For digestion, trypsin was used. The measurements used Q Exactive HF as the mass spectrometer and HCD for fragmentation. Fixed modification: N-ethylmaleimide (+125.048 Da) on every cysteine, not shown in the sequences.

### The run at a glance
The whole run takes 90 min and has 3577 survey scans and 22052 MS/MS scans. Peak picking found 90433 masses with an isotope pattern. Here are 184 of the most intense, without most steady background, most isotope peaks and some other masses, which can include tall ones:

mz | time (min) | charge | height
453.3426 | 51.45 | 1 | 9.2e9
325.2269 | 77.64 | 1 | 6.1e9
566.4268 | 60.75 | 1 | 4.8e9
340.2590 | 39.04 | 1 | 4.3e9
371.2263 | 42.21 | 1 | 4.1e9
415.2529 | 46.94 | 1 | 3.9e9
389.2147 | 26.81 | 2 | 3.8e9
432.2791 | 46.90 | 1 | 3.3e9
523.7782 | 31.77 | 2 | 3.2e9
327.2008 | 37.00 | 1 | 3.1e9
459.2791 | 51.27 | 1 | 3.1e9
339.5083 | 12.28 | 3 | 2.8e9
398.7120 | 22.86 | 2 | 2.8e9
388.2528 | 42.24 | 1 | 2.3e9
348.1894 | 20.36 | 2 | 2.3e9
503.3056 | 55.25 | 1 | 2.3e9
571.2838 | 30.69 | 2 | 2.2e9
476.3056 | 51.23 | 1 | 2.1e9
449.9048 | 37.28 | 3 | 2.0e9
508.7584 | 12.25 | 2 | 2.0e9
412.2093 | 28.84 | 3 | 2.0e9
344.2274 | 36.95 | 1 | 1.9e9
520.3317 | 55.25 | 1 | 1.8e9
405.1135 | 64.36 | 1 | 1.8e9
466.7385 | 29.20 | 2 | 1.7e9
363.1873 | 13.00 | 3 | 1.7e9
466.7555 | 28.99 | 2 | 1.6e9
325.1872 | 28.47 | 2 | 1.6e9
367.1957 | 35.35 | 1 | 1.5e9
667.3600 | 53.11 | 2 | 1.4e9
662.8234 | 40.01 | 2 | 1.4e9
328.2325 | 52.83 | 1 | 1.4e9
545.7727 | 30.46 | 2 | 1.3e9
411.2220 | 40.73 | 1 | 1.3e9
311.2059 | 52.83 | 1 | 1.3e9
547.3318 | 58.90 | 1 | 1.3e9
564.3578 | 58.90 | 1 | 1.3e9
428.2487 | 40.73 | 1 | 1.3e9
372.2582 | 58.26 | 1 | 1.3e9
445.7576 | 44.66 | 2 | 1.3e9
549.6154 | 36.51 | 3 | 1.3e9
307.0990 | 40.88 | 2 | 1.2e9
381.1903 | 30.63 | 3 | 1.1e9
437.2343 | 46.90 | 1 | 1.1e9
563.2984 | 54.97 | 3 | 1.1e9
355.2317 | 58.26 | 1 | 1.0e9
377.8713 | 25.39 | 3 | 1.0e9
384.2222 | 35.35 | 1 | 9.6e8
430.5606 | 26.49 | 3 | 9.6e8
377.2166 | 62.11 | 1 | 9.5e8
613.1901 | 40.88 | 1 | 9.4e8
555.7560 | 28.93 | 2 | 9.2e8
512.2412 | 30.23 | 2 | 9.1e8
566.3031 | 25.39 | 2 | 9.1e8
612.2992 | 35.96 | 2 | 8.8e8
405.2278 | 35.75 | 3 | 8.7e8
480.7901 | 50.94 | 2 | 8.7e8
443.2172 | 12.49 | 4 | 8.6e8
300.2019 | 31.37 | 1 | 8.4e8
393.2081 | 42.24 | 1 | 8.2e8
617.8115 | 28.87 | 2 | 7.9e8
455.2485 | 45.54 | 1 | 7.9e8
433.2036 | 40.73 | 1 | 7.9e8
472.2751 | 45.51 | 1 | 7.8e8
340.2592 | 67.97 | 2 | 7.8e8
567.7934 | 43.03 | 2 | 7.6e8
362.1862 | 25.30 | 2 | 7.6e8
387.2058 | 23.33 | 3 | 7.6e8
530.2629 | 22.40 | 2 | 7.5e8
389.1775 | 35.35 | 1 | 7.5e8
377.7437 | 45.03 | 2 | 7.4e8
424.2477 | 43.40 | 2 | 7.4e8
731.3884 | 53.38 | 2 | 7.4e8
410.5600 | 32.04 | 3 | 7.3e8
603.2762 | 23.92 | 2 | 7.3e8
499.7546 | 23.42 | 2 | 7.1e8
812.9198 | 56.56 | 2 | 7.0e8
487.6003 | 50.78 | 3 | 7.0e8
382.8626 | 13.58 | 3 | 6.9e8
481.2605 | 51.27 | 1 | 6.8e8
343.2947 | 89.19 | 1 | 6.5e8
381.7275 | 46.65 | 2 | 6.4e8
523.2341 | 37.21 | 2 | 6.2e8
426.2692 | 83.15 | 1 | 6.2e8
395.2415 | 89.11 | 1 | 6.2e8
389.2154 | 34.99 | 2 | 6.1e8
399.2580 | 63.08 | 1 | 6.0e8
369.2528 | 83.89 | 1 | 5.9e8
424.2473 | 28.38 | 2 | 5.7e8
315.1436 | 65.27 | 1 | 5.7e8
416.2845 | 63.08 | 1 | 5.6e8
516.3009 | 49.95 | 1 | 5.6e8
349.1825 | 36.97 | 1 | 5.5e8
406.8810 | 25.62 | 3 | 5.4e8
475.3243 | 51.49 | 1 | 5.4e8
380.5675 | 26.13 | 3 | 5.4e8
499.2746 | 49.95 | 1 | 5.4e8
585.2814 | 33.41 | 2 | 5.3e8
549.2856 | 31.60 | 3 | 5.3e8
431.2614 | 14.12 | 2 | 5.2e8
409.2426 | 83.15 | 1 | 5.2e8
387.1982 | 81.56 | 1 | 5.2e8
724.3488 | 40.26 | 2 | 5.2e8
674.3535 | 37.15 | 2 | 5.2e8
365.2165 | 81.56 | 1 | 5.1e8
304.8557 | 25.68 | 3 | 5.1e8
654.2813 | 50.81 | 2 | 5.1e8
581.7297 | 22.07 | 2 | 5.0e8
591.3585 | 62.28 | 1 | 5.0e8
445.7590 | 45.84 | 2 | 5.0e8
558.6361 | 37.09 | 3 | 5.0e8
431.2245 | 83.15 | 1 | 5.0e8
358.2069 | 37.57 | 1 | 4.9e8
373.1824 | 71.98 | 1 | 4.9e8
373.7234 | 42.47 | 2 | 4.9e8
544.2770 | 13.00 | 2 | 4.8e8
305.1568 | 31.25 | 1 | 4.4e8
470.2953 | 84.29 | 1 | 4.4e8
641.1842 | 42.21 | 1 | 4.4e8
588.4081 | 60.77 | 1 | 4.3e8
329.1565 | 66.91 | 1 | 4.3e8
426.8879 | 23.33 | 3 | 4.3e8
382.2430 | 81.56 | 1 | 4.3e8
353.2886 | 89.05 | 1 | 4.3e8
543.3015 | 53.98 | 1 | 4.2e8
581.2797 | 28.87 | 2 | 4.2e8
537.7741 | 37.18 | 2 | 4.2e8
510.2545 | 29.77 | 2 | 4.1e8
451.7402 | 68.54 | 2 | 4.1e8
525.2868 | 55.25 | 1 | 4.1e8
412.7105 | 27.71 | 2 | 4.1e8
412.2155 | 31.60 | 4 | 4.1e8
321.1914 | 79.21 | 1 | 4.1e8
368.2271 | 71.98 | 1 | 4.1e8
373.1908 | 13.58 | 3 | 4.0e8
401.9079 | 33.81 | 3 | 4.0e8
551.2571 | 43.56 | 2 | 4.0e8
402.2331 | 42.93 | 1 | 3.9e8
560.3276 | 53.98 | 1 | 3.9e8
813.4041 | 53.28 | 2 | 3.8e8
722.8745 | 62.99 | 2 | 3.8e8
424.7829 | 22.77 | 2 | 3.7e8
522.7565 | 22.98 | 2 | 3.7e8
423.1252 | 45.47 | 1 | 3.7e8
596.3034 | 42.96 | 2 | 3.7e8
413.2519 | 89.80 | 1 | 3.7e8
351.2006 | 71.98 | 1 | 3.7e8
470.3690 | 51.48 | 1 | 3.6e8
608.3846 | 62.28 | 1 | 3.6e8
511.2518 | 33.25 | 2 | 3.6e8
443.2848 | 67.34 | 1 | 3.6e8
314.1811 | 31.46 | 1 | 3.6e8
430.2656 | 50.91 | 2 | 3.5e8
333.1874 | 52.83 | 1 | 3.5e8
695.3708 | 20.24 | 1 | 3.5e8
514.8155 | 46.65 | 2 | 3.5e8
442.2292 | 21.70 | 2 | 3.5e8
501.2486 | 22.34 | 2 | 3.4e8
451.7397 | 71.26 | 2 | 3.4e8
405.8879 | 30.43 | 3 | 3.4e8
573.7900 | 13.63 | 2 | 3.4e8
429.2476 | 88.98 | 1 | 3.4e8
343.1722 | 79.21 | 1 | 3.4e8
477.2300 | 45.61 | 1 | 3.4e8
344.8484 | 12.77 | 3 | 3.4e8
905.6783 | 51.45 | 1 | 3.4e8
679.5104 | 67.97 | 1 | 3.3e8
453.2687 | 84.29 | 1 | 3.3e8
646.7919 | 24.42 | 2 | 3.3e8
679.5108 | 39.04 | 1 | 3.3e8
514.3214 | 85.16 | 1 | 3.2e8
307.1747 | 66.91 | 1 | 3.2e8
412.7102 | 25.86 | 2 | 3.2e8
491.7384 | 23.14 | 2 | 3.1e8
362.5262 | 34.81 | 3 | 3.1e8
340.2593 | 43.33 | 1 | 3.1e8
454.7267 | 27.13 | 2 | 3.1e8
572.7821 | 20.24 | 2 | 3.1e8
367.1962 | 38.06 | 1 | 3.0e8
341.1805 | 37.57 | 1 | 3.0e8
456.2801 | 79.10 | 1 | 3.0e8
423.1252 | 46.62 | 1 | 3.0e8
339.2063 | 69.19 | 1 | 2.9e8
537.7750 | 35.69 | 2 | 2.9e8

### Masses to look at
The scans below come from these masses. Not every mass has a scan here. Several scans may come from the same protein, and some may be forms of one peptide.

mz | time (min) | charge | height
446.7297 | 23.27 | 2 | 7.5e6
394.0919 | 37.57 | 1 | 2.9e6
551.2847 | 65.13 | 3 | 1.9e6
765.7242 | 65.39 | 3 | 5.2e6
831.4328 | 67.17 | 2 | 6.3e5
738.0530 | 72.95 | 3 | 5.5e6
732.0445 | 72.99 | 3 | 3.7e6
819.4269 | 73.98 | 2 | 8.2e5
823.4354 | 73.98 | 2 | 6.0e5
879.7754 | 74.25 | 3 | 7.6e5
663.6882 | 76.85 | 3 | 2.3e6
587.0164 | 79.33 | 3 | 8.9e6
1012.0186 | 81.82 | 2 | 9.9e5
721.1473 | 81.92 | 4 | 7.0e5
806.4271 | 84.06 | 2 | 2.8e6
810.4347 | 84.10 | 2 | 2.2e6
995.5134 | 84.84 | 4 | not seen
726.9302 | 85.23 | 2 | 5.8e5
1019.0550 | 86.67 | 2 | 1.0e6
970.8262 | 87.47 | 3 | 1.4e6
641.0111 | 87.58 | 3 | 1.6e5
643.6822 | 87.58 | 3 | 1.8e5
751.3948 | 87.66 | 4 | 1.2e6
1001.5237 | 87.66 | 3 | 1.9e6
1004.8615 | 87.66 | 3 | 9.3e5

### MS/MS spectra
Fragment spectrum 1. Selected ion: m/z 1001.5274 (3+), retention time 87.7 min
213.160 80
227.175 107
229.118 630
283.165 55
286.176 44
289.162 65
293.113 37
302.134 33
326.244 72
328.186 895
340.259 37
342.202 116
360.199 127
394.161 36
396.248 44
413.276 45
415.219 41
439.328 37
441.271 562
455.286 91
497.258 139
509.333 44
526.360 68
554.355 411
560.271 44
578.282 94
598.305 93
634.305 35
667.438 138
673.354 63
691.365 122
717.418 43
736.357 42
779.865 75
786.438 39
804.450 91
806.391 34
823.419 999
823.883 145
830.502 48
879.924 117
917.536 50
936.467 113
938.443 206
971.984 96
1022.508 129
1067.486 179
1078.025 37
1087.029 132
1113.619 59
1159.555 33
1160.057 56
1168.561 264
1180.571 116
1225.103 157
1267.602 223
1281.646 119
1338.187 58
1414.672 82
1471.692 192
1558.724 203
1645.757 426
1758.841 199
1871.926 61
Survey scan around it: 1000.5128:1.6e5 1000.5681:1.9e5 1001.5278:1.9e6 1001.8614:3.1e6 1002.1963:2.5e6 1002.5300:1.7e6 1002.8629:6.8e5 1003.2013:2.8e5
Call: DLVILLYETALLSSGFSLEDPQTHANR - very likely
Annotated peaks: 289.162 = y2, 360.199 = y3, 497.258 = y4, 598.305 = y5, 823.419 = y7, 938.443 = y8, 1067.486 = y9, 1180.571 = y10, 1267.602 = y11, 634.305 = y11^2, 1414.672 = y12, 1471.692 = y13, 736.357 = y13^2, 1558.724 = y14, 779.865 = y14^2, 1645.757 = y15, 1758.841 = y16, 879.924 = y16^2, 1871.926 = y17, 936.467 = y17^2, 971.984 = y18^2, 1022.508 = y19^2, 1087.029 = y20^2, 1168.561 = y21^2, 1225.103 = y22^2, 1281.646 = y23^2, 1338.187 = y24^2, 229.118 = b2, 328.186 = b3, 441.271 = b4, 554.355 = b5, 667.438 = b6, 830.502 = b7, 806.391 = y7-NH3, 1078.025 = y20-H2O^2, 1159.555 = y21-H2O^2, 1160.057 = y21-NH3^2, 1113.619 = b10-H2O, 413.276 = a4, 526.360 = a5, 213.160 = internal-LV, 227.175 = internal-IL, 286.176 = internal-TAL, 293.113 = internal-YE, 302.134 = internal-ETA, 326.244 = internal-LVI, 340.259 = internal-ILL, 394.161 = internal-YET, 415.219 = internal-ETAL, 439.328 = internal-LVIL

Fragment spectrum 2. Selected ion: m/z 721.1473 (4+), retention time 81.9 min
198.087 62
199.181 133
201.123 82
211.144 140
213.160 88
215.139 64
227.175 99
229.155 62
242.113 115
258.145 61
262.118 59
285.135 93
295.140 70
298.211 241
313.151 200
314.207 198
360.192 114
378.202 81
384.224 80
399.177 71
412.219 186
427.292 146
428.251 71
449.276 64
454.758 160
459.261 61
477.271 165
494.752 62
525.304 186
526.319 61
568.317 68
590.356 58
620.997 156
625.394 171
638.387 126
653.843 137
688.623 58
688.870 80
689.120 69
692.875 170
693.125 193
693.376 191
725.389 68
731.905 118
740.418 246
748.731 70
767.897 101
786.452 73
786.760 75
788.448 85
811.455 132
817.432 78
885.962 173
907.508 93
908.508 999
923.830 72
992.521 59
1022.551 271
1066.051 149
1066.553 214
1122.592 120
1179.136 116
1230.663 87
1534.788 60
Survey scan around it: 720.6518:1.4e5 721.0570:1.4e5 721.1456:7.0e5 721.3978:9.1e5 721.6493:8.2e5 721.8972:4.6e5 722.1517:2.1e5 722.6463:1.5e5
Call: IPGSAVLIFNVHVIDFHNPADVVEIR(+10) - near certain
Annotated peaks: 298.211 = y2, 526.319 = y4, 625.394 = y5, 740.418 = y6, 811.455 = y7, 908.508 = y8, 454.758 = y8^2, 1022.551 = y9, 653.843 = y11^2, 1534.788 = y13, 767.897 = y13^2, 817.432 = y14^2, 885.962 = y15^2, 992.521 = y17^2, 1066.051 = y18^2, 1122.592 = y19^2, 748.731 = y19^3, 1179.136 = y20^2, 692.875 = y25^4, 211.144 = b2, 525.304 = b6, 638.387 = b7, 788.448 = b15^2, 199.181 = internal-LI-CO, 213.160 = internal-VL, 227.175 = internal-LI, 242.113 = internal-PGS, 258.145 = internal-SAV, 262.118 = internal-FN, 285.135 = internal-FH, 313.151 = internal-PGSA, 399.177 = internal-FHN, 412.219 = internal-PGSAV, 693.125 = y25^4 isotope, 693.376 = y25^4 2nd isotope, 1066.553 = y18^2 isotope

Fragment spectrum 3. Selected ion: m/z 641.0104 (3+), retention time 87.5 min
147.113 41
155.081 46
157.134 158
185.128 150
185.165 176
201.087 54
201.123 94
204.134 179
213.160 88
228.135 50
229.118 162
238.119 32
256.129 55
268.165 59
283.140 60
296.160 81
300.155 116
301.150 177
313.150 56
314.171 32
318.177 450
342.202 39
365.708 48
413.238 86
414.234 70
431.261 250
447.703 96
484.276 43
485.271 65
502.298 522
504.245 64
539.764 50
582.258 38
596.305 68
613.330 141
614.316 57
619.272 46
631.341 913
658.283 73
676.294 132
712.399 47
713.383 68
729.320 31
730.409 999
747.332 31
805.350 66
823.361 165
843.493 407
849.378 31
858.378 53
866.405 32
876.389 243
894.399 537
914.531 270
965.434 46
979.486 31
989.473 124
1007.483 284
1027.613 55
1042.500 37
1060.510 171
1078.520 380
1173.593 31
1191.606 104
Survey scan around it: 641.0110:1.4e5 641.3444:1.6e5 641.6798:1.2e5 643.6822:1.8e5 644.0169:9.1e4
Call: GPGTSFEFALAIVEALNGK - near certain
Annotated peaks: 147.113 = y1, 204.134 = y2, 318.177 = y3, 431.261 = y4, 502.298 = y5, 631.341 = y6, 730.409 = y7, 365.708 = y7^2, 843.493 = y8, 914.531 = y9, 1027.613 = y10, 155.081 = b2, 313.150 = b4, 676.294 = b7, 823.361 = b8, 894.399 = b9, 1007.483 = b10, 1078.520 = b11, 1191.606 = b12, 301.150 = y3-NH3, 414.234 = y4-NH3, 485.271 = y5-NH3, 613.330 = y6-H2O, 614.316 = y6-NH3, 712.399 = y7-H2O, 713.383 = y7-NH3, 658.283 = b7-H2O, 805.350 = b8-H2O, 876.389 = b9-H2O, 989.473 = b10-H2O, 1060.510 = b11-H2O, 1173.593 = b12-H2O, 866.405 = a9, 979.486 = a10, 157.134 = internal-AL-CO, 185.128 = internal-AL, 185.165 = internal-IV-CO, 201.087 = internal-EA, 201.123 = internal-VE-CO, 213.160 = internal-IV, 228.135 = internal-LN, 229.118 = internal-VE, 238.119 = internal-PGT-H2O, 256.129 = internal-PGT, 296.160 = internal-EAL-H2O, 300.155 = internal-VEA, 314.171 = internal-EAL, 342.202 = internal-IVE, 413.238 = internal-AIVE, 619.272 = internal-PGTSFE

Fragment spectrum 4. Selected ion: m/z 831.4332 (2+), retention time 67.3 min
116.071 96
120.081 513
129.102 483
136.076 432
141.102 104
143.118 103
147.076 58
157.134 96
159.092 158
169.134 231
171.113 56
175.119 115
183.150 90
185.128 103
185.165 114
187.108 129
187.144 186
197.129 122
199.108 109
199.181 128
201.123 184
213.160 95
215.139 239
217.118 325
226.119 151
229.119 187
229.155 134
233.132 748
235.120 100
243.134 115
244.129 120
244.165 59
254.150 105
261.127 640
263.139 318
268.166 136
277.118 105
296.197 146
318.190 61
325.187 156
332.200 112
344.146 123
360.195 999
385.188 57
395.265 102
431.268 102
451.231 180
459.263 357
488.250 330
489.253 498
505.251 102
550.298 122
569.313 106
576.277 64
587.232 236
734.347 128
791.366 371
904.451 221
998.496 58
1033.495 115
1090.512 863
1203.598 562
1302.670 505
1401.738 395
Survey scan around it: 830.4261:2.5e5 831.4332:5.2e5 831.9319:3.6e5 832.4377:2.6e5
Call: M(ox)IVVLGEIGGTEEYK(+8) - near certain
Annotated peaks: 318.190 = y2, 576.277 = y4, 734.347 = y6, 791.366 = y7, 904.451 = y8, 1033.495 = y9, 1090.512 = y10, 1203.598 = y11, 1302.670 = y12, 1401.738 = y13, 261.127 = b2, 360.195 = b3, 459.263 = b4, 197.129 = b2-CH4SO, 296.197 = b3-CH4SO, 395.265 = b4-CH4SO, 233.132 = a2, 332.200 = a3, 431.268 = a4, 143.118 = internal-LG-CO, 171.113 = internal-LG, 185.165 = internal-IV-CO, 213.160 = internal-IV, 215.139 = internal-EI-CO, 243.134 = internal-EI, 136.076 = imm Y

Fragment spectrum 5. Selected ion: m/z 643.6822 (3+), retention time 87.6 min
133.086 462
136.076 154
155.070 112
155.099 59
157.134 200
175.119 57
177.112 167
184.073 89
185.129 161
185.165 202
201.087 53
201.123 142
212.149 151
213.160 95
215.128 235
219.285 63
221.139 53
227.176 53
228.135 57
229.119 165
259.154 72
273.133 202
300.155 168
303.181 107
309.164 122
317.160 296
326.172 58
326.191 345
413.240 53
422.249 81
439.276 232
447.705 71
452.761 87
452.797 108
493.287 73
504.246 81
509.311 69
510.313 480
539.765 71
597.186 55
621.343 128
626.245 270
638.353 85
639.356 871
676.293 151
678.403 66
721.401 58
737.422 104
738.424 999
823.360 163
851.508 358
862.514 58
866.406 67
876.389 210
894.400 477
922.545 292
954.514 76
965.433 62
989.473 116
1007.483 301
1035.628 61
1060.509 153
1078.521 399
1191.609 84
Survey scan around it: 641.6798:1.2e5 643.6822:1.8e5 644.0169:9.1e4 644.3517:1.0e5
Relative to scan 3, this peptide measures about 8.02 Da heavier. The peaks in common include that scan's b7, b8, b9, b10, b11 and b12. Shifted by that mass: scan 3's y2 to 212.149, y3 to 326.191, y4 to 439.276, y5 to 510.313, y6 to 639.356.
Call: GPGTSFEFALAIVEALNGK(+8) - very likely
Annotated peaks: 212.149 = y2, 326.191 = y3, 439.276 = y4, 510.313 = y5, 639.356 = y6, 738.424 = y7, 851.508 = y8, 922.545 = y9, 1035.628 = y10, 676.293 = b7, 823.360 = b8, 894.400 = b9, 1007.483 = b10, 1078.521 = b11, 1191.609 = b12, 309.164 = y3-NH3, 422.249 = y4-NH3, 493.287 = y5-NH3, 621.343 = y6-H2O, 721.401 = y7-NH3, 509.311 = y10-H2O^2, 876.389 = b9-H2O, 989.473 = b10-H2O, 1060.509 = b11-H2O, 866.406 = a9, 157.134 = internal-AL-CO, 185.129 = internal-AL, 185.165 = internal-IV-CO, 201.087 = internal-EA, 201.123 = internal-VE-CO, 213.160 = internal-IV, 228.135 = internal-LN, 229.119 = internal-VE, 300.155 = internal-VEA, 413.240 = internal-AIVE

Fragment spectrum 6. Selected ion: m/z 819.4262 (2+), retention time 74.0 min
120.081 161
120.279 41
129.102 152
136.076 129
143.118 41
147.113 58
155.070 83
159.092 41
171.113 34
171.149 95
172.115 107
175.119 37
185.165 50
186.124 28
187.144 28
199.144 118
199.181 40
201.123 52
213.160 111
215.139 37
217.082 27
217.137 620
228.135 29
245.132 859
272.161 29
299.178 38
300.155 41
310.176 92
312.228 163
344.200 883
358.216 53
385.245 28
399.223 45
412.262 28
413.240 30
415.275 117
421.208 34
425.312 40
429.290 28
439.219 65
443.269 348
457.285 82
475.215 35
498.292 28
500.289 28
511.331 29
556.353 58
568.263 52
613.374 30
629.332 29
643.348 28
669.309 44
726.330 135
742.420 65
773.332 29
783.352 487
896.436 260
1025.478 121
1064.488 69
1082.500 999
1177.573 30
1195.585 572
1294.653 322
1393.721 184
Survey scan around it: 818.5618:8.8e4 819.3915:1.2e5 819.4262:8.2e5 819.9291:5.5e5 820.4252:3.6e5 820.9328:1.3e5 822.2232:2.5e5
Call: MIVVLGEIGGTEEYK - near certain
Annotated peaks: 147.113 = y1, 310.176 = y2, 439.219 = y3, 568.263 = y4, 669.309 = y5, 726.330 = y6, 783.352 = y7, 896.436 = y8, 1025.478 = y9, 1082.500 = y10, 1195.585 = y11, 1294.653 = y12, 1393.721 = y13, 245.132 = b2, 344.200 = b3, 443.269 = b4, 556.353 = b5, 613.374 = b6, 742.420 = b7, 129.102 = y1-H2O, 421.208 = y3-H2O, 1064.488 = y10-H2O, 1177.573 = y11-H2O, 217.137 = a2, 415.275 = a4, 143.118 = internal-LG-CO, 171.113 = internal-LG, 171.149 = internal-VV-CO, 185.165 = internal-IV-CO, 199.144 = internal-VV, 213.160 = internal-IV, 228.135 = internal-IGG, 300.155 = internal-LGE, 312.228 = internal-IVV, 399.223 = internal-VLGE, 413.240 = internal-LGEI, 425.312 = internal-IVVL, 136.076 = imm Y

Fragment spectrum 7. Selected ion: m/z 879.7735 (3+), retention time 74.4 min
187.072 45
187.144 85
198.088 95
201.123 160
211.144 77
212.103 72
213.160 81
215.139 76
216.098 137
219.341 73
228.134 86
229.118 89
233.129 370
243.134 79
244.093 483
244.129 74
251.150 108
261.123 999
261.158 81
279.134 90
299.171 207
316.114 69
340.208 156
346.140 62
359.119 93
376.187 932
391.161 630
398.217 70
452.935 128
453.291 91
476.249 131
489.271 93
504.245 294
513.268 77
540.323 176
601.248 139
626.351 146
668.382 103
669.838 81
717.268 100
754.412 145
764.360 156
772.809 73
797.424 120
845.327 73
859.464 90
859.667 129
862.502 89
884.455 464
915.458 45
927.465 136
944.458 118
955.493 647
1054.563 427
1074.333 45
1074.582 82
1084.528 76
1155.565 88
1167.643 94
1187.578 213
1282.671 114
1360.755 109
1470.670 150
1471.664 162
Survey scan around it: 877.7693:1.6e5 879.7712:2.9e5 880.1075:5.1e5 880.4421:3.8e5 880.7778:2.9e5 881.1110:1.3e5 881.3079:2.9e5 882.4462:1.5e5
Call: GLQVDLQSDGAAAEDIVASEQSLGQK(+8) - near certain
Annotated peaks: 340.208 = y3, 453.291 = y4, 540.323 = y5, 668.382 = y6, 797.424 = y7, 884.455 = y8, 955.493 = y9, 1054.563 = y10, 1167.643 = y11, 1282.671 = y12, 299.171 = b3, 513.268 = b5, 626.351 = b6, 754.412 = b7, 1084.528 = b11, 1155.565 = b12, 1470.670 = b15, 244.093 = internal-DGA, 316.114 = internal-AED, 1471.664 = b15 isotope

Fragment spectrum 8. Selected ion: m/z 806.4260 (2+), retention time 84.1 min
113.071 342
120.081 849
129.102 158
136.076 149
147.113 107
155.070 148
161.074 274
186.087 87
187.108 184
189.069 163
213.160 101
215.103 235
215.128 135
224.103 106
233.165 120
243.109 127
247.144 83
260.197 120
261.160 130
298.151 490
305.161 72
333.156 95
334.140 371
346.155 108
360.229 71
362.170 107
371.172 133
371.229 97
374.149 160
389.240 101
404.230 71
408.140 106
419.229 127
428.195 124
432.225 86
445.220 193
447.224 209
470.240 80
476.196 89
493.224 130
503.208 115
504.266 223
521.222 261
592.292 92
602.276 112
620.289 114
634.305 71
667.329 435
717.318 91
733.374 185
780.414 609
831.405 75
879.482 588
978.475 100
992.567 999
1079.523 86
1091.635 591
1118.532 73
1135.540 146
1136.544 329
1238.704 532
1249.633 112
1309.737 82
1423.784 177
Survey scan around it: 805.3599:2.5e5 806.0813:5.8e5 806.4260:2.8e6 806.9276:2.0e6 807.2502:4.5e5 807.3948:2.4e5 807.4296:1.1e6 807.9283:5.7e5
Call: GMGGAFVLVLYDEIK - toss-up; alternatively GMGGAFVLVLYDELK - toss-up
Mass alone cannot separate the I and L versions.
Annotated peaks for the leading candidate: 147.113 = y1, 260.197 = y2, 389.240 = y3, 504.266 = y4, 667.329 = y5, 780.414 = y6, 879.482 = y7, 992.567 = y8, 1091.635 = y9, 1238.704 = y10, 1309.737 = y11, 1423.784 = y13, 189.069 = b2, 374.149 = b5, 521.222 = b6, 620.289 = b7, 733.374 = b8, 129.102 = y1-H2O, 371.229 = y3-H2O, 503.208 = b6-H2O, 602.276 = b7-H2O, 161.074 = a2, 346.155 = a5, 493.224 = a6, 592.292 = a7, 186.087 = internal-GGA, 213.160 = internal-VL, 247.144 = internal-FV, 333.156 = internal-GGAF, 360.229 = internal-FVL, 408.140 = internal-YDE, 120.081 = imm F, 136.076 = imm Y

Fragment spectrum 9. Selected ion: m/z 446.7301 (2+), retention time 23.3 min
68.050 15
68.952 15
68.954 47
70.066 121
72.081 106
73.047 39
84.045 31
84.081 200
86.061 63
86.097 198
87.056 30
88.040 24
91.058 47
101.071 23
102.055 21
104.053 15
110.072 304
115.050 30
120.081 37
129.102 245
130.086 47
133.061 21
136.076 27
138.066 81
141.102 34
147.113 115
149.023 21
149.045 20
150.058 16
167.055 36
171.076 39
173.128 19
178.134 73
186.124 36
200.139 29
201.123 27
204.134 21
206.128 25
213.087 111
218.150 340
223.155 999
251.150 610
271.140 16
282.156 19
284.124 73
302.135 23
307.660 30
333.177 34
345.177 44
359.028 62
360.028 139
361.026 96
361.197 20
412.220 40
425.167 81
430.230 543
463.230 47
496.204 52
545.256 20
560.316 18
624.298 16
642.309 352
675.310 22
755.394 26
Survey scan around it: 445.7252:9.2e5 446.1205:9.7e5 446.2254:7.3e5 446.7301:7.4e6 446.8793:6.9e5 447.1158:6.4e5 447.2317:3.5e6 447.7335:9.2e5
Call: HIPDPDAK - near certain
From: Calreticulin (crt-1, P27798)
Annotated peaks: 147.113 = y1, 218.150 = y2, 333.177 = y3, 430.230 = y4, 545.256 = y5, 642.309 = y6, 755.394 = y7, 251.150 = b2, 463.230 = b4, 675.310 = b6, 129.102 = y1-H2O, 130.086 = y1-NH3, 200.139 = y2-H2O, 201.123 = y2-NH3, 412.220 = y4-H2O, 624.298 = y6-H2O, 223.155 = a2, 213.087 = internal-PD, 284.124 = internal-PDA, 425.167 = internal-PDPD, 496.204 = internal-PDPDA, 70.066 = imm P, 84.081 = imm K-NH3, 86.097 = imm L/I, 88.040 = imm D, 110.072 = imm H

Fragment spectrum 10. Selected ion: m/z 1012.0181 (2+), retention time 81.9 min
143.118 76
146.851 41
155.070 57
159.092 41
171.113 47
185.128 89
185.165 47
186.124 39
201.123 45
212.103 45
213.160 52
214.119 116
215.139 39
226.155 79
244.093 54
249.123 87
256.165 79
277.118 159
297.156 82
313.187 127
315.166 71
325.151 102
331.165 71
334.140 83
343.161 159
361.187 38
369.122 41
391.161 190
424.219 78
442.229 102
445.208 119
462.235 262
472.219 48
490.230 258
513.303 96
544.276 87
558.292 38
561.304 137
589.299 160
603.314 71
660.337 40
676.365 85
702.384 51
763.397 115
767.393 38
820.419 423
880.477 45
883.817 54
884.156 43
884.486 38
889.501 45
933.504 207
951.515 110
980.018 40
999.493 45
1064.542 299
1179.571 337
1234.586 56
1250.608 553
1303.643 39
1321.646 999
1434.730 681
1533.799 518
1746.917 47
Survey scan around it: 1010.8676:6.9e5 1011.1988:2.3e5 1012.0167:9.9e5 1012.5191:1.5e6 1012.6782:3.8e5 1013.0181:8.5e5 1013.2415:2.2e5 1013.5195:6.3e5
Call: FEGGVVIAADMLGSYGSLAR(+10) - near certain
Annotated peaks: 185.128 = y1, 256.165 = y2, 513.303 = y5, 676.365 = y6, 763.397 = y7, 820.419 = y8, 933.504 = y9, 1064.542 = y10, 1179.571 = y11, 1250.608 = y12, 1321.646 = y13, 1434.730 = y14, 1533.799 = y15, 1746.917 = y18, 277.118 = b2, 334.140 = b3, 391.161 = b4, 490.230 = b5, 589.299 = b6, 702.384 = b7, 1303.643 = y13-H2O, 472.219 = b5-H2O, 249.123 = a2, 462.235 = a5, 561.304 = a6, 143.118 = internal-LG-CO, 171.113 = internal-LG, 185.165 = internal-VI-CO, 201.123 = internal-SL, 213.160 = internal-VI, 214.119 = internal-GGV, 244.093 = internal-EGG, 313.187 = internal-GGVV, 343.161 = internal-EGGV

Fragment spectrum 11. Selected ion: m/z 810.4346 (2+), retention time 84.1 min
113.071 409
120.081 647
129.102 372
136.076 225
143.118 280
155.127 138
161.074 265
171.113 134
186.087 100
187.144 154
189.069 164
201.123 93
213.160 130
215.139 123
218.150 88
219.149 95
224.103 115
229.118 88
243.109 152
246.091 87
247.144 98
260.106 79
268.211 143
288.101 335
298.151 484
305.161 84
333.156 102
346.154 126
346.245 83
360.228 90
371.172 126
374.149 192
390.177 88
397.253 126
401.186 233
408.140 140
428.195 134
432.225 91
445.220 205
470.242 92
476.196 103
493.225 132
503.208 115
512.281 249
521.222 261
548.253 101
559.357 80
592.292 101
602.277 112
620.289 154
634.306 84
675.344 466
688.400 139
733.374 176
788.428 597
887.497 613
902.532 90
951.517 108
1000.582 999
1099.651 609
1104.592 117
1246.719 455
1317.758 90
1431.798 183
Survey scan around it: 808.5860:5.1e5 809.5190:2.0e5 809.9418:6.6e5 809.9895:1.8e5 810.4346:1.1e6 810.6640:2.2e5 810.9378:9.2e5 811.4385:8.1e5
Call: GMGGAFVLVLYDEIK(+8) - toss-up; alternatively GMGGAFVLVLYDELK(+8) - toss-up
Mass alone cannot separate the I and L versions.
Annotated peaks for the leading candidate: 155.127 = y1, 268.211 = y2, 397.253 = y3, 512.281 = y4, 675.344 = y5, 788.428 = y6, 887.497 = y7, 1000.582 = y8, 1099.651 = y9, 1246.719 = y10, 1317.758 = y11, 1431.798 = y13, 189.069 = b2, 246.091 = b3, 374.149 = b5, 521.222 = b6, 620.289 = b7, 733.374 = b8, 503.208 = b6-H2O, 602.277 = b7-H2O, 161.074 = a2, 346.154 = a5, 493.225 = a6, 592.292 = a7, 186.087 = internal-GGA, 213.160 = internal-VL, 219.149 = internal-FV-CO, 247.144 = internal-FV, 333.156 = internal-GGAF, 360.228 = internal-FVL, 408.140 = internal-YDE, 120.081 = imm F, 136.076 = imm Y

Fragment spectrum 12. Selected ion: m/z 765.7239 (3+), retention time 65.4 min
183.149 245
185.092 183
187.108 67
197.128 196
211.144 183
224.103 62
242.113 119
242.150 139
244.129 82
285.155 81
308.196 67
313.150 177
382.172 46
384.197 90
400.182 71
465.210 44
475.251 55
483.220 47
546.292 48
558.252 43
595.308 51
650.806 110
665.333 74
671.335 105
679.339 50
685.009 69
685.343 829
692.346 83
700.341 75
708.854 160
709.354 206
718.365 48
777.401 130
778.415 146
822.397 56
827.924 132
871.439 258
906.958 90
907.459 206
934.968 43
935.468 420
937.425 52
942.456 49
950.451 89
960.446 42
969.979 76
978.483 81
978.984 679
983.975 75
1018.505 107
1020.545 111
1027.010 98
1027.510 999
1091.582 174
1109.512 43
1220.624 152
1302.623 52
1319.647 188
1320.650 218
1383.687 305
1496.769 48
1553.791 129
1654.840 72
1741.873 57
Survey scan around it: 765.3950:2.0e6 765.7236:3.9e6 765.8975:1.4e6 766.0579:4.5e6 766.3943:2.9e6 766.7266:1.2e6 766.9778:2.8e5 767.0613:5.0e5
Call: AAVPSGASTGIYEALELR(+10)DNDK(+8) - near certain
Annotated peaks: 384.197 = y3, 665.333 = y5, 778.415 = y6, 907.459 = y7, 1020.545 = y8, 1091.582 = y9, 546.292 = y9^2, 1220.624 = y10, 1383.687 = y11, 692.346 = y11^2, 1496.769 = y12, 1553.791 = y13, 777.401 = y13^2, 1654.840 = y14, 827.924 = y14^2, 1741.873 = y15, 871.439 = y15^2, 906.958 = y16^2, 935.468 = y17^2, 978.984 = y18^2, 1027.510 = y19^2, 685.343 = y19^3, 718.365 = y20^3, 242.150 = b3, 969.979 = y18-H2O^2, 1018.505 = y19-H2O^2, 185.092 = internal-PS, 197.128 = internal-VP, 224.103 = internal-PSG-H2O, 242.113 = internal-PSG, 313.150 = internal-PSGA, 400.182 = internal-PSGAS

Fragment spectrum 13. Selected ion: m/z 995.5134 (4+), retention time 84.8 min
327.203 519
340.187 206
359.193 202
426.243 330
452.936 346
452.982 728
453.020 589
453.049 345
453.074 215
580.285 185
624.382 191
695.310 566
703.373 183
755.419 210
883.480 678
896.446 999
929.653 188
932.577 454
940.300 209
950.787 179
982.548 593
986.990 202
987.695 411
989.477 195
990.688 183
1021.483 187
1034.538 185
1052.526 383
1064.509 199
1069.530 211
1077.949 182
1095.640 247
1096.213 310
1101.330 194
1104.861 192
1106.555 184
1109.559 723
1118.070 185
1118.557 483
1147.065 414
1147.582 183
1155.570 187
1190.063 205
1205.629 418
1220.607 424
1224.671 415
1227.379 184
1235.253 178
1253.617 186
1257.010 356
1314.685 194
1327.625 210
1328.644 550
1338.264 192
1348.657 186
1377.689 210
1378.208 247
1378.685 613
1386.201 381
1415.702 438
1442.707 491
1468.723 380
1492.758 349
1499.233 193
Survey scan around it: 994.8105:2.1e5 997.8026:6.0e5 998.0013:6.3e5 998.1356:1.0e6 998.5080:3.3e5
Call: R(+10)GTGGVDTAAVGGVFDVSNADR(+10)LGFSEVELVQMVVDGVK(+8) - very likely
Annotated peaks: 426.243 = y4, 624.382 = y6, 755.419 = y7, 883.480 = y8, 982.548 = y9, 1095.640 = y10, 1224.671 = y11, 1205.629 = y22^2, 1386.201 = y25^2, 1492.758 = y28^2, 896.446 = b10, 1052.526 = b12, 1109.559 = b13, 1118.557 = b23^2, 1147.065 = b24^2, 1220.607 = b25^2, 1328.644 = b27^2, 1442.707 = b29^2, 1499.233 = b30^2, 1377.689 = y25-NH3^2, 1034.538 = b12-H2O

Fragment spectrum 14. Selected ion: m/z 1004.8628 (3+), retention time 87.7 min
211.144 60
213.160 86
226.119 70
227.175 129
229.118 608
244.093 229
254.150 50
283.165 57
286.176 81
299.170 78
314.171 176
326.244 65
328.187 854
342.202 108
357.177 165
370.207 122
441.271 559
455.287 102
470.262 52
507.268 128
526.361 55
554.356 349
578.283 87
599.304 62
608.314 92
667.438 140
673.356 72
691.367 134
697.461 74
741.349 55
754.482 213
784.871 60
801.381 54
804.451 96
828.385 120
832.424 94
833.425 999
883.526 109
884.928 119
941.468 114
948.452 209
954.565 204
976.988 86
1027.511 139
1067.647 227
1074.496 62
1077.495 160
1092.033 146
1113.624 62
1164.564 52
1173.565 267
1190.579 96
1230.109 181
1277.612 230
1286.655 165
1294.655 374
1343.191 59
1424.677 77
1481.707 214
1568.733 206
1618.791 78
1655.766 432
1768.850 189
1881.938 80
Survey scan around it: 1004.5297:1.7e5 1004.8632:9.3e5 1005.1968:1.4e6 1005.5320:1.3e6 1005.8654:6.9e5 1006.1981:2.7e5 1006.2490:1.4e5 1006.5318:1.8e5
Compared with scan 1, this peptide measures about 10.01 Da heavier. Shared peaks include scan 1's b2, b3, b4, b5 and b6. Moved by the same mass: scan 1's y2 to 299.170, y3 to 370.207, y4 to 507.268, y5 to 608.314, y7 to 833.425.
Call: DLVILLYETALLSSGFSLEDPQTHANR(+10) - very likely
Annotated peaks: 299.170 = y2, 370.207 = y3, 507.268 = y4, 608.314 = y5, 833.425 = y7, 948.452 = y8, 1077.495 = y9, 1190.579 = y10, 1277.612 = y11, 1424.677 = y12, 1481.707 = y13, 741.349 = y13^2, 1568.733 = y14, 784.871 = y14^2, 1655.766 = y15, 828.385 = y15^2, 1768.850 = y16, 884.928 = y16^2, 1881.938 = y17, 941.468 = y17^2, 976.988 = y18^2, 1027.511 = y19^2, 1092.033 = y20^2, 1173.565 = y21^2, 1230.109 = y22^2, 1286.655 = y23^2, 1343.191 = y24^2, 229.118 = b2, 328.187 = b3, 441.271 = b4, 554.356 = b5, 667.438 = b6, 1164.564 = y21-H2O^2, 1113.624 = b10-H2O, 526.361 = a5, 213.160 = internal-LV, 226.119 = internal-PQ, 227.175 = internal-IL, 286.176 = internal-TAL, 326.244 = internal-LVI

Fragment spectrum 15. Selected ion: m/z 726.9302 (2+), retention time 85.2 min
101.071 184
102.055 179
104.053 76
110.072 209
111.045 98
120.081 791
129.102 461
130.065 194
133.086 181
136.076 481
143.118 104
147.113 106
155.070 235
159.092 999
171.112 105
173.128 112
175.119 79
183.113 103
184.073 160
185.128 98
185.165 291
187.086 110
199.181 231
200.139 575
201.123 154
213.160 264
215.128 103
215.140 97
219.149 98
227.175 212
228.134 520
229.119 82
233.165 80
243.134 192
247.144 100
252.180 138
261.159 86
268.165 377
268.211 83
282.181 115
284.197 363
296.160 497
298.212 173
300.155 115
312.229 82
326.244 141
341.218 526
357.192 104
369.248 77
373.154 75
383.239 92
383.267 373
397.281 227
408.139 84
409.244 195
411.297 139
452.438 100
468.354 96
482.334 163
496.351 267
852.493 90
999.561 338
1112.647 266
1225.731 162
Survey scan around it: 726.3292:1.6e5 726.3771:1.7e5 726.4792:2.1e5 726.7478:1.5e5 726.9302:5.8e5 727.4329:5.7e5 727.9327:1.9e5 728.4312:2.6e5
Call: NLLIFENLIDLK(+8) - near certain
Annotated peaks: 268.211 = y2, 383.239 = y3, 852.493 = y7, 999.561 = y8, 1112.647 = y9, 1225.731 = y10, 228.134 = b2, 341.218 = b3, 200.139 = a2, 102.055 = imm E, 120.081 = imm F

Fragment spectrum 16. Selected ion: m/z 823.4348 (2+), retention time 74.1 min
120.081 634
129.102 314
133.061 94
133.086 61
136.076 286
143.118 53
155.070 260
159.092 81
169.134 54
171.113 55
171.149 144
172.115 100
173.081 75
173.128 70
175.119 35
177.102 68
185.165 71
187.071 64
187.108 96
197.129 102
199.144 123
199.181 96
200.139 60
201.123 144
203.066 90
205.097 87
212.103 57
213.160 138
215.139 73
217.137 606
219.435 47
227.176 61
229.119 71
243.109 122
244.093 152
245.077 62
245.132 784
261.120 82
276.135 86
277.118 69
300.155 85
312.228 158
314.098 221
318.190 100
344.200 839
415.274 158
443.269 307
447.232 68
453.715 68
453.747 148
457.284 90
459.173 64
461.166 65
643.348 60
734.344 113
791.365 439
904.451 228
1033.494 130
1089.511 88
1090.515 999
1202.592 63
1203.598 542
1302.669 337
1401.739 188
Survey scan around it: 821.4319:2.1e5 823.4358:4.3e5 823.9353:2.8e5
Compared with scan 6, the neutral mass is about 8.02 Da heavier. Shared peaks include scan 6's b2, b3 and b4. Shifted by that mass: that scan's y2 to 318.190, y3 to 447.232, y6 to 734.344, y7 to 791.365, y8 to 904.451.
Call: MIVVLGEIGGTEEYK(+8) - near certain
Annotated peaks: 318.190 = y2, 447.232 = y3, 734.344 = y6, 791.365 = y7, 904.451 = y8, 1033.494 = y9, 1090.515 = y10, 1203.598 = y11, 1302.669 = y12, 1401.739 = y13, 245.132 = b2, 344.200 = b3, 443.269 = b4, 217.137 = a2, 415.274 = a4, 143.118 = internal-LG-CO, 171.113 = internal-LG, 171.149 = internal-VV-CO, 185.165 = internal-IV-CO, 187.071 = internal-GE, 199.144 = internal-VV, 213.160 = internal-IV, 300.155 = internal-LGE, 312.228 = internal-IVV, 136.076 = imm Y

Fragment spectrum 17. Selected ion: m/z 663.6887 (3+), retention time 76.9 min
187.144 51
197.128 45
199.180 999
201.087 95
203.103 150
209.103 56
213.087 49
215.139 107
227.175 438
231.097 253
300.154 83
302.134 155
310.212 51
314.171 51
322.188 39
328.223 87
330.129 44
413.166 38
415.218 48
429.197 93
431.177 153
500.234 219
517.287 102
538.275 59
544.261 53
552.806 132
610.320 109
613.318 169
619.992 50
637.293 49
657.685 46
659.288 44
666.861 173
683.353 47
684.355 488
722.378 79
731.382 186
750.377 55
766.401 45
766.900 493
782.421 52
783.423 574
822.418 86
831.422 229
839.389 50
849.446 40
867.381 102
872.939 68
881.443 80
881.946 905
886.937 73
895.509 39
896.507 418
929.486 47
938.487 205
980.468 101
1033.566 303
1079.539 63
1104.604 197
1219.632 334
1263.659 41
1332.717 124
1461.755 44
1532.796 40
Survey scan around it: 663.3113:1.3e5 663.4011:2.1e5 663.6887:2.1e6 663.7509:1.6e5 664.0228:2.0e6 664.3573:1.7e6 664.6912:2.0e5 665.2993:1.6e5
Call: ILTEAEIDAHLVALAER(+10)D - near certain
Annotated peaks: 300.154 = y2, 429.197 = y3, 500.234 = y4, 613.318 = y5, 684.355 = y6, 783.423 = y7, 896.507 = y8, 1033.566 = y9, 517.287 = y9^2, 1104.604 = y10, 552.806 = y10^2, 1219.632 = y11, 610.320 = y11^2, 1332.717 = y12, 666.861 = y12^2, 1461.755 = y13, 731.382 = y13^2, 1532.796 = y14, 766.900 = y14^2, 831.422 = y15^2, 881.946 = y16^2, 938.487 = y17^2, 227.175 = b2, 328.223 = b3, 766.401 = y7-NH3, 722.378 = y13-H2O^2, 822.418 = y15-H2O^2, 872.939 = y16-H2O^2, 929.486 = y17-H2O^2, 310.212 = b3-H2O, 538.275 = b10-H2O^2, 199.180 = a2, 657.685 = p-H2O^3, 187.144 = internal-LT-CO, 197.128 = internal-LT-H2O, 201.087 = internal-EA, 203.103 = internal-TE-CO, 209.103 = internal-AH, 213.087 = internal-TE-H2O, 215.139 = internal-LT, 231.097 = internal-TE, 302.134 = internal-TEA, 314.171 = internal-AEI, 322.188 = internal-AHL, 330.129 = internal-EAE, 415.218 = internal-LTEA, 431.177 = internal-TEAE

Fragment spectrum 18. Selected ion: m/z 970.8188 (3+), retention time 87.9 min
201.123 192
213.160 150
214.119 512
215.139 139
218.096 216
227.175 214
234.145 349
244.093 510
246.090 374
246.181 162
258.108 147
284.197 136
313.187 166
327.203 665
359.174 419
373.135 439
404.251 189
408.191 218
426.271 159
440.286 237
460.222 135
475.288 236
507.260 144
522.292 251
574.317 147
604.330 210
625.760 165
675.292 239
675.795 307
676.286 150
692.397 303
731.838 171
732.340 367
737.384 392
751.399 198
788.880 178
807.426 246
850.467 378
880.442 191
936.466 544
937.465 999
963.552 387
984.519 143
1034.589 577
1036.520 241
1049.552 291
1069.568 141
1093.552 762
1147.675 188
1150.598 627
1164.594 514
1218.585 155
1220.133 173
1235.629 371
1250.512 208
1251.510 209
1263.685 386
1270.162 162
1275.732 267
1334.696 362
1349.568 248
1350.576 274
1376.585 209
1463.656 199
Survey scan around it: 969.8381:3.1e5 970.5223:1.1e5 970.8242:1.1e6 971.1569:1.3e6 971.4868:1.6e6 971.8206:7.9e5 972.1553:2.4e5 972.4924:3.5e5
Call: DQEVNFQEYVTFLGALALIYNEALK with a sodium ion in place of a proton (+21.982 Da) (unlocalised) - toss-up
Annotated peaks: 574.317 = y5, 737.384 = y6, 850.467 = y7, 963.552 = y8, 1034.589 = y9, 1147.675 = y10, 1275.732 = y12, 1220.133 = y21^2, 244.093 = b2, 373.135 = b3

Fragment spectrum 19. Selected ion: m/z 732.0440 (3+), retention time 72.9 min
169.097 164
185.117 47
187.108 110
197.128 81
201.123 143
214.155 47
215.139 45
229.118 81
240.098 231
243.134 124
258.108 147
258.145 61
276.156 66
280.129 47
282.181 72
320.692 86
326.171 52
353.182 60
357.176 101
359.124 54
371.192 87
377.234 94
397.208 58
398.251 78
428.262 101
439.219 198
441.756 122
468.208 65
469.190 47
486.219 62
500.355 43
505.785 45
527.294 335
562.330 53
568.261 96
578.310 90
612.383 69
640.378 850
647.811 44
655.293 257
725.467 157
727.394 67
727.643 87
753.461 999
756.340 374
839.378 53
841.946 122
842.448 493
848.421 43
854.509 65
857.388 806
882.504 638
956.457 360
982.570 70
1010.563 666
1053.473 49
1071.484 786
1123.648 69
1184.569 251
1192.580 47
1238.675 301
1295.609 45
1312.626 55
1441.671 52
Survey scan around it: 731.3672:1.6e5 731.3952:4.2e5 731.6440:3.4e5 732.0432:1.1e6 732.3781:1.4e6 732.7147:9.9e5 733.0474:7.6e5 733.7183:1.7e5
Call: RIQEIIEQLDVTTSEYEK - near certain
Annotated peaks: 276.156 = y2, 439.219 = y3, 568.261 = y4, 655.293 = y5, 756.340 = y6, 857.388 = y7, 956.457 = y8, 1071.484 = y9, 1184.569 = y10, 1312.626 = y11, 1441.671 = y12, 398.251 = b3, 527.294 = b4, 640.378 = b5, 320.692 = b5^2, 753.461 = b6, 377.234 = b6^2, 882.504 = b7, 441.756 = b7^2, 1010.563 = b8, 505.785 = b8^2, 1123.648 = b9, 562.330 = b9^2, 1238.675 = b10, 258.145 = y2-H2O, 839.378 = y7-H2O, 1053.473 = y9-H2O, 1295.609 = y11-NH3, 647.811 = y11-H2O^2, 612.383 = a5, 725.467 = a6, 854.509 = a7, 982.570 = a8, 201.123 = internal-VT, 215.139 = internal-EI-CO, 229.118 = internal-LD, 240.098 = internal-QE-H2O, 243.134 = internal-EI, 258.108 = internal-QE, 353.182 = internal-IQE-H2O, 357.176 = internal-QLD, 371.192 = internal-IQE, 486.219 = internal-EQLD

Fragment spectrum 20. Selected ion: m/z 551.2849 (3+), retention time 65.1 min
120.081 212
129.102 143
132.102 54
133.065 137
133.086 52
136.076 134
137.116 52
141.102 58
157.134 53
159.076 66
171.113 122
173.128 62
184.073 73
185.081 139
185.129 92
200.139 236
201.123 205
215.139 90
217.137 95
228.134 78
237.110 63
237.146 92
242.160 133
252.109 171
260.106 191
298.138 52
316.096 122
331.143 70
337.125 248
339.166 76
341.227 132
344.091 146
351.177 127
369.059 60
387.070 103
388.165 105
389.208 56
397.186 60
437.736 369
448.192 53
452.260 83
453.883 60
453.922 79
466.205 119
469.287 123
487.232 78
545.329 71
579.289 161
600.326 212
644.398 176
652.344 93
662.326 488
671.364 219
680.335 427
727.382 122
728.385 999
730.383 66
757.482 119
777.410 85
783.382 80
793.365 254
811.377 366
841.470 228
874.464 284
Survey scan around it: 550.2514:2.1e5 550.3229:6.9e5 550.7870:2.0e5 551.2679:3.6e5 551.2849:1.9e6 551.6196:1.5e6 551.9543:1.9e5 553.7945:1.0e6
Call: GGHVDLTMLGAMQVSK(+8) - near certain
Annotated peaks: 242.160 = y2, 341.227 = y3, 469.287 = y4, 600.326 = y5, 671.364 = y6, 728.385 = y7, 841.470 = y8, 252.109 = b3, 351.177 = b4, 466.205 = b5, 579.289 = b6, 680.335 = b7, 811.377 = b8, 137.116 = y1-H2O, 452.260 = y4-NH3, 448.192 = b5-H2O, 662.326 = b7-H2O, 793.365 = b8-H2O, 397.186 = b8-H2O^2, 652.344 = a7, 783.382 = a8, 171.113 = internal-LG, 200.139 = internal-QV-CO, 215.139 = internal-LT, 228.134 = internal-QV, 260.106 = internal-MQ, 331.143 = internal-AMQ, 388.165 = internal-GAMQ

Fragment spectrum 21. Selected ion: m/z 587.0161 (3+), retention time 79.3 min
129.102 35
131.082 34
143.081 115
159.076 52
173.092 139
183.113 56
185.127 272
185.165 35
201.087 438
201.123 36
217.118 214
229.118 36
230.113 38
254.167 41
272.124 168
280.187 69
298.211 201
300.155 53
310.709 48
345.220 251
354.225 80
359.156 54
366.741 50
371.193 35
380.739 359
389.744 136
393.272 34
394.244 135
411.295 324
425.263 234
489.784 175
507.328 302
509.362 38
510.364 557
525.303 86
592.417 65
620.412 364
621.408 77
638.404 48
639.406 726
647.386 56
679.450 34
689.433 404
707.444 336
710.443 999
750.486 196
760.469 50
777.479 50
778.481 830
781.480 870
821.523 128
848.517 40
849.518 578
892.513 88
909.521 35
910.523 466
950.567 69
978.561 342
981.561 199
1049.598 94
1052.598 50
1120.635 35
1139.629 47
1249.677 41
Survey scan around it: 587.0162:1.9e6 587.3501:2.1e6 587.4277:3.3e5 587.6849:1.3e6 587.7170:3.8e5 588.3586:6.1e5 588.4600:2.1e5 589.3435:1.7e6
Call: R(+10)QVLLSAAEAAEVILR(+10) - near certain
Annotated peaks: 185.127 = y1, 298.211 = y2, 411.295 = y3, 510.364 = y4, 639.406 = y5, 710.443 = y6, 781.480 = y7, 910.523 = y8, 981.561 = y9, 1052.598 = y10, 1139.629 = y11, 394.244 = b3, 507.328 = b4, 254.167 = b4^2, 620.412 = b5, 310.709 = b5^2, 707.444 = b6, 354.225 = b6^2, 778.481 = b7, 389.744 = b7^2, 849.518 = b8, 425.263 = b8^2, 978.561 = b9, 489.784 = b9^2, 1049.598 = b10, 525.303 = b10^2, 1120.635 = b11, 1249.677 = b12, 892.513 = y8-H2O, 689.433 = b6-H2O, 345.220 = b6-H2O^2, 760.469 = b7-H2O, 380.739 = b7-H2O^2, 592.417 = a5, 679.450 = a6, 750.486 = a7, 821.523 = a8, 950.567 = a9, 131.082 = internal-SA-CO, 143.081 = internal-AA, 159.076 = internal-SA, 173.092 = internal-AE-CO, 183.113 = internal-LS-H2O, 201.087 = internal-AE, 201.123 = internal-LS, 229.118 = internal-EV, 230.113 = internal-SAA, 272.124 = internal-AAE, 300.155 = internal-AEV, 359.156 = internal-SAAE, 371.193 = internal-AAEV

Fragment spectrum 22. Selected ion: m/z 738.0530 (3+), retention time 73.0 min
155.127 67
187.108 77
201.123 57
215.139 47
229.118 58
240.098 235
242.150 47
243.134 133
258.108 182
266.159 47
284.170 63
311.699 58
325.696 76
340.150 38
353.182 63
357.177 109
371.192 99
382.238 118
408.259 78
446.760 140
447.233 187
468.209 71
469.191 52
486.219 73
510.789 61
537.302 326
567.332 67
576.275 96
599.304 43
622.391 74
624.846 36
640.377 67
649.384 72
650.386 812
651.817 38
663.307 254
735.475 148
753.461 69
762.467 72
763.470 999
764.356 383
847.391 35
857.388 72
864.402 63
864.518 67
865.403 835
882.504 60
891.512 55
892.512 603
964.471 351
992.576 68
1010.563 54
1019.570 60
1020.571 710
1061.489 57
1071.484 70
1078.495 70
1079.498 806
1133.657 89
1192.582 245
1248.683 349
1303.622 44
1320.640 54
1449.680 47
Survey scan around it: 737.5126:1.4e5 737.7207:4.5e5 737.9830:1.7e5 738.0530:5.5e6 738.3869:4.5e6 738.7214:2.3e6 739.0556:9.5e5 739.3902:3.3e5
Call: R(+10)IQEIIEQLDVTTSEYEK(+8) - near certain
Annotated peaks: 155.127 = y1, 284.170 = y2, 447.233 = y3, 576.275 = y4, 663.307 = y5, 764.356 = y6, 865.403 = y7, 964.471 = y8, 1079.498 = y9, 1192.582 = y10, 1320.640 = y11, 1449.680 = y12, 408.259 = b3, 537.302 = b4, 650.386 = b5, 325.696 = b5^2, 763.470 = b6, 382.238 = b6^2, 892.512 = b7, 446.760 = b7^2, 1020.571 = b8, 510.789 = b8^2, 1133.657 = b9, 567.332 = b9^2, 1248.683 = b10, 624.846 = b10^2, 266.159 = y2-H2O, 847.391 = y7-H2O, 1061.489 = y9-H2O, 1303.622 = y11-NH3, 651.817 = y11-H2O^2, 622.391 = a5, 735.475 = a6, 864.518 = a7, 992.576 = a8, 201.123 = internal-VT, 215.139 = internal-EI-CO, 229.118 = internal-LD, 240.098 = internal-QE-H2O, 242.150 = internal-IQ, 243.134 = internal-EI, 258.108 = internal-QE, 353.182 = internal-IQE-H2O, 357.177 = internal-QLD, 371.192 = internal-IQE, 486.219 = internal-EQLD

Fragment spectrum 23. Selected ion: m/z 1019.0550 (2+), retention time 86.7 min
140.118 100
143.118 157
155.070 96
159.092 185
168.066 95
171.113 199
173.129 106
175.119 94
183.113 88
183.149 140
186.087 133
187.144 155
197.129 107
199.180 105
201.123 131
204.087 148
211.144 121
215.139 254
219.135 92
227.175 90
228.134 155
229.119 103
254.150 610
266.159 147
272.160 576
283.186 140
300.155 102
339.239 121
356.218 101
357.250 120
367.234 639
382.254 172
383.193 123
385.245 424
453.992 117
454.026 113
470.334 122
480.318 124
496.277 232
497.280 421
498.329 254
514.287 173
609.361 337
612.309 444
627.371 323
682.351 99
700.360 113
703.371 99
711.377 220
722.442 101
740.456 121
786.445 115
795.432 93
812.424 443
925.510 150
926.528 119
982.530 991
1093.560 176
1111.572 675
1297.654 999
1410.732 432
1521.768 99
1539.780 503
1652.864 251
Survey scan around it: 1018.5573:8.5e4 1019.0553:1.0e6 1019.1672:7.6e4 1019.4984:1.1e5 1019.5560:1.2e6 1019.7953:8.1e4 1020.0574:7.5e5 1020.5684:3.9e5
Call: GLTLIELWEGLTVDDVQK(+8) - near certain
Annotated peaks: 283.186 = y2, 382.254 = y3, 497.280 = y4, 612.309 = y5, 711.377 = y6, 812.424 = y7, 925.510 = y8, 982.530 = y9, 1111.572 = y10, 1297.654 = y11, 1410.732 = y12, 1539.780 = y13, 1652.864 = y14, 171.113 = b2, 272.160 = b3, 385.245 = b4, 498.329 = b5, 627.371 = b6, 740.456 = b7, 926.528 = b8, 266.159 = y2-NH3, 1093.560 = y10-H2O, 1521.768 = y13-H2O, 254.150 = b3-H2O, 367.234 = b4-H2O, 480.318 = b5-H2O, 609.361 = b6-H2O, 722.442 = b7-H2O, 143.118 = a2, 357.250 = a4, 470.334 = a5, 173.129 = internal-TV-CO, 183.113 = internal-TV-H2O, 187.144 = internal-LT-CO, 197.129 = internal-LT-H2O, 199.180 = internal-LI-CO, 201.123 = internal-TV, 215.139 = internal-LT, 227.175 = internal-LI, 228.134 = internal-VQ, 300.155 = internal-EGL, 356.218 = internal-LIE, 159.092 = imm W

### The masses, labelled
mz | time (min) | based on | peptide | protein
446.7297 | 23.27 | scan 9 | HIPDPDAK | crt-1
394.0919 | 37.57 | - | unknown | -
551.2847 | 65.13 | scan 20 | GGHVDLTMLGAMQVSK(+8) | -
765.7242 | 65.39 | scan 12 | AAVPSGASTGIYEALELR(+10)DNDK(+8) | -
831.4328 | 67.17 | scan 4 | M(ox)IVVLGEIGGTEEYK(+8) | -
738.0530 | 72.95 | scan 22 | R(+10)IQEIIEQLDVTTSEYEK(+8) | -
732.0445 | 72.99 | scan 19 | RIQEIIEQLDVTTSEYEK | -
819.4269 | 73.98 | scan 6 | MIVVLGEIGGTEEYK | -
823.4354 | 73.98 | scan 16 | MIVVLGEIGGTEEYK(+8) | -
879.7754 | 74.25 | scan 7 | GLQVDLQSDGAAAEDIVASEQSLGQK(+8) | -
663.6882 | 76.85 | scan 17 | ILTEAEIDAHLVALAER(+10)D | -
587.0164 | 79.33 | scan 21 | R(+10)QVLLSAAEAAEVILR(+10) | -
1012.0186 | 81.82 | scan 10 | FEGGVVIAADMLGSYGSLAR(+10) | -
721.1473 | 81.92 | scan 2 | IPGSAVLIFNVHVIDFHNPADVVEIR(+10) | -
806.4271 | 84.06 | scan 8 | GMGGAFVLVLYDEIK (I or L uncertain) | -
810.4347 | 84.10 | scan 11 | GMGGAFVLVLYDEIK(+8) (I or L uncertain) | -
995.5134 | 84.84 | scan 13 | R(+10)GTGGVDTAAVGGVFDVSNADR(+10)LGFSEVELVQMVVDGVK(+8) | -
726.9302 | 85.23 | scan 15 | NLLIFENLIDLK(+8) | -
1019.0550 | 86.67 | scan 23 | GLTLIELWEGLTVDDVQK(+8) | -
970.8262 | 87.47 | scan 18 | DQEVNFQEYVTFLGALALIYNEALK with a sodium ion in place of a proton (+21.982 Da); the site is not settled (only a guess) | -
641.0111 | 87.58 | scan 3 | GPGTSFEFALAIVEALNGK | -
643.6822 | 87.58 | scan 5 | GPGTSFEFALAIVEALNGK(+8) | -
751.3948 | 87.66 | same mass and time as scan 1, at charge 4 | DLVILLYETALLSSGFSLEDPQTHANR | -
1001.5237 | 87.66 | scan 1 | DLVILLYETALLSSGFSLEDPQTHANR | -
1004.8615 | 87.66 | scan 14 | DLVILLYETALLSSGFSLEDPQTHANR(+10) | -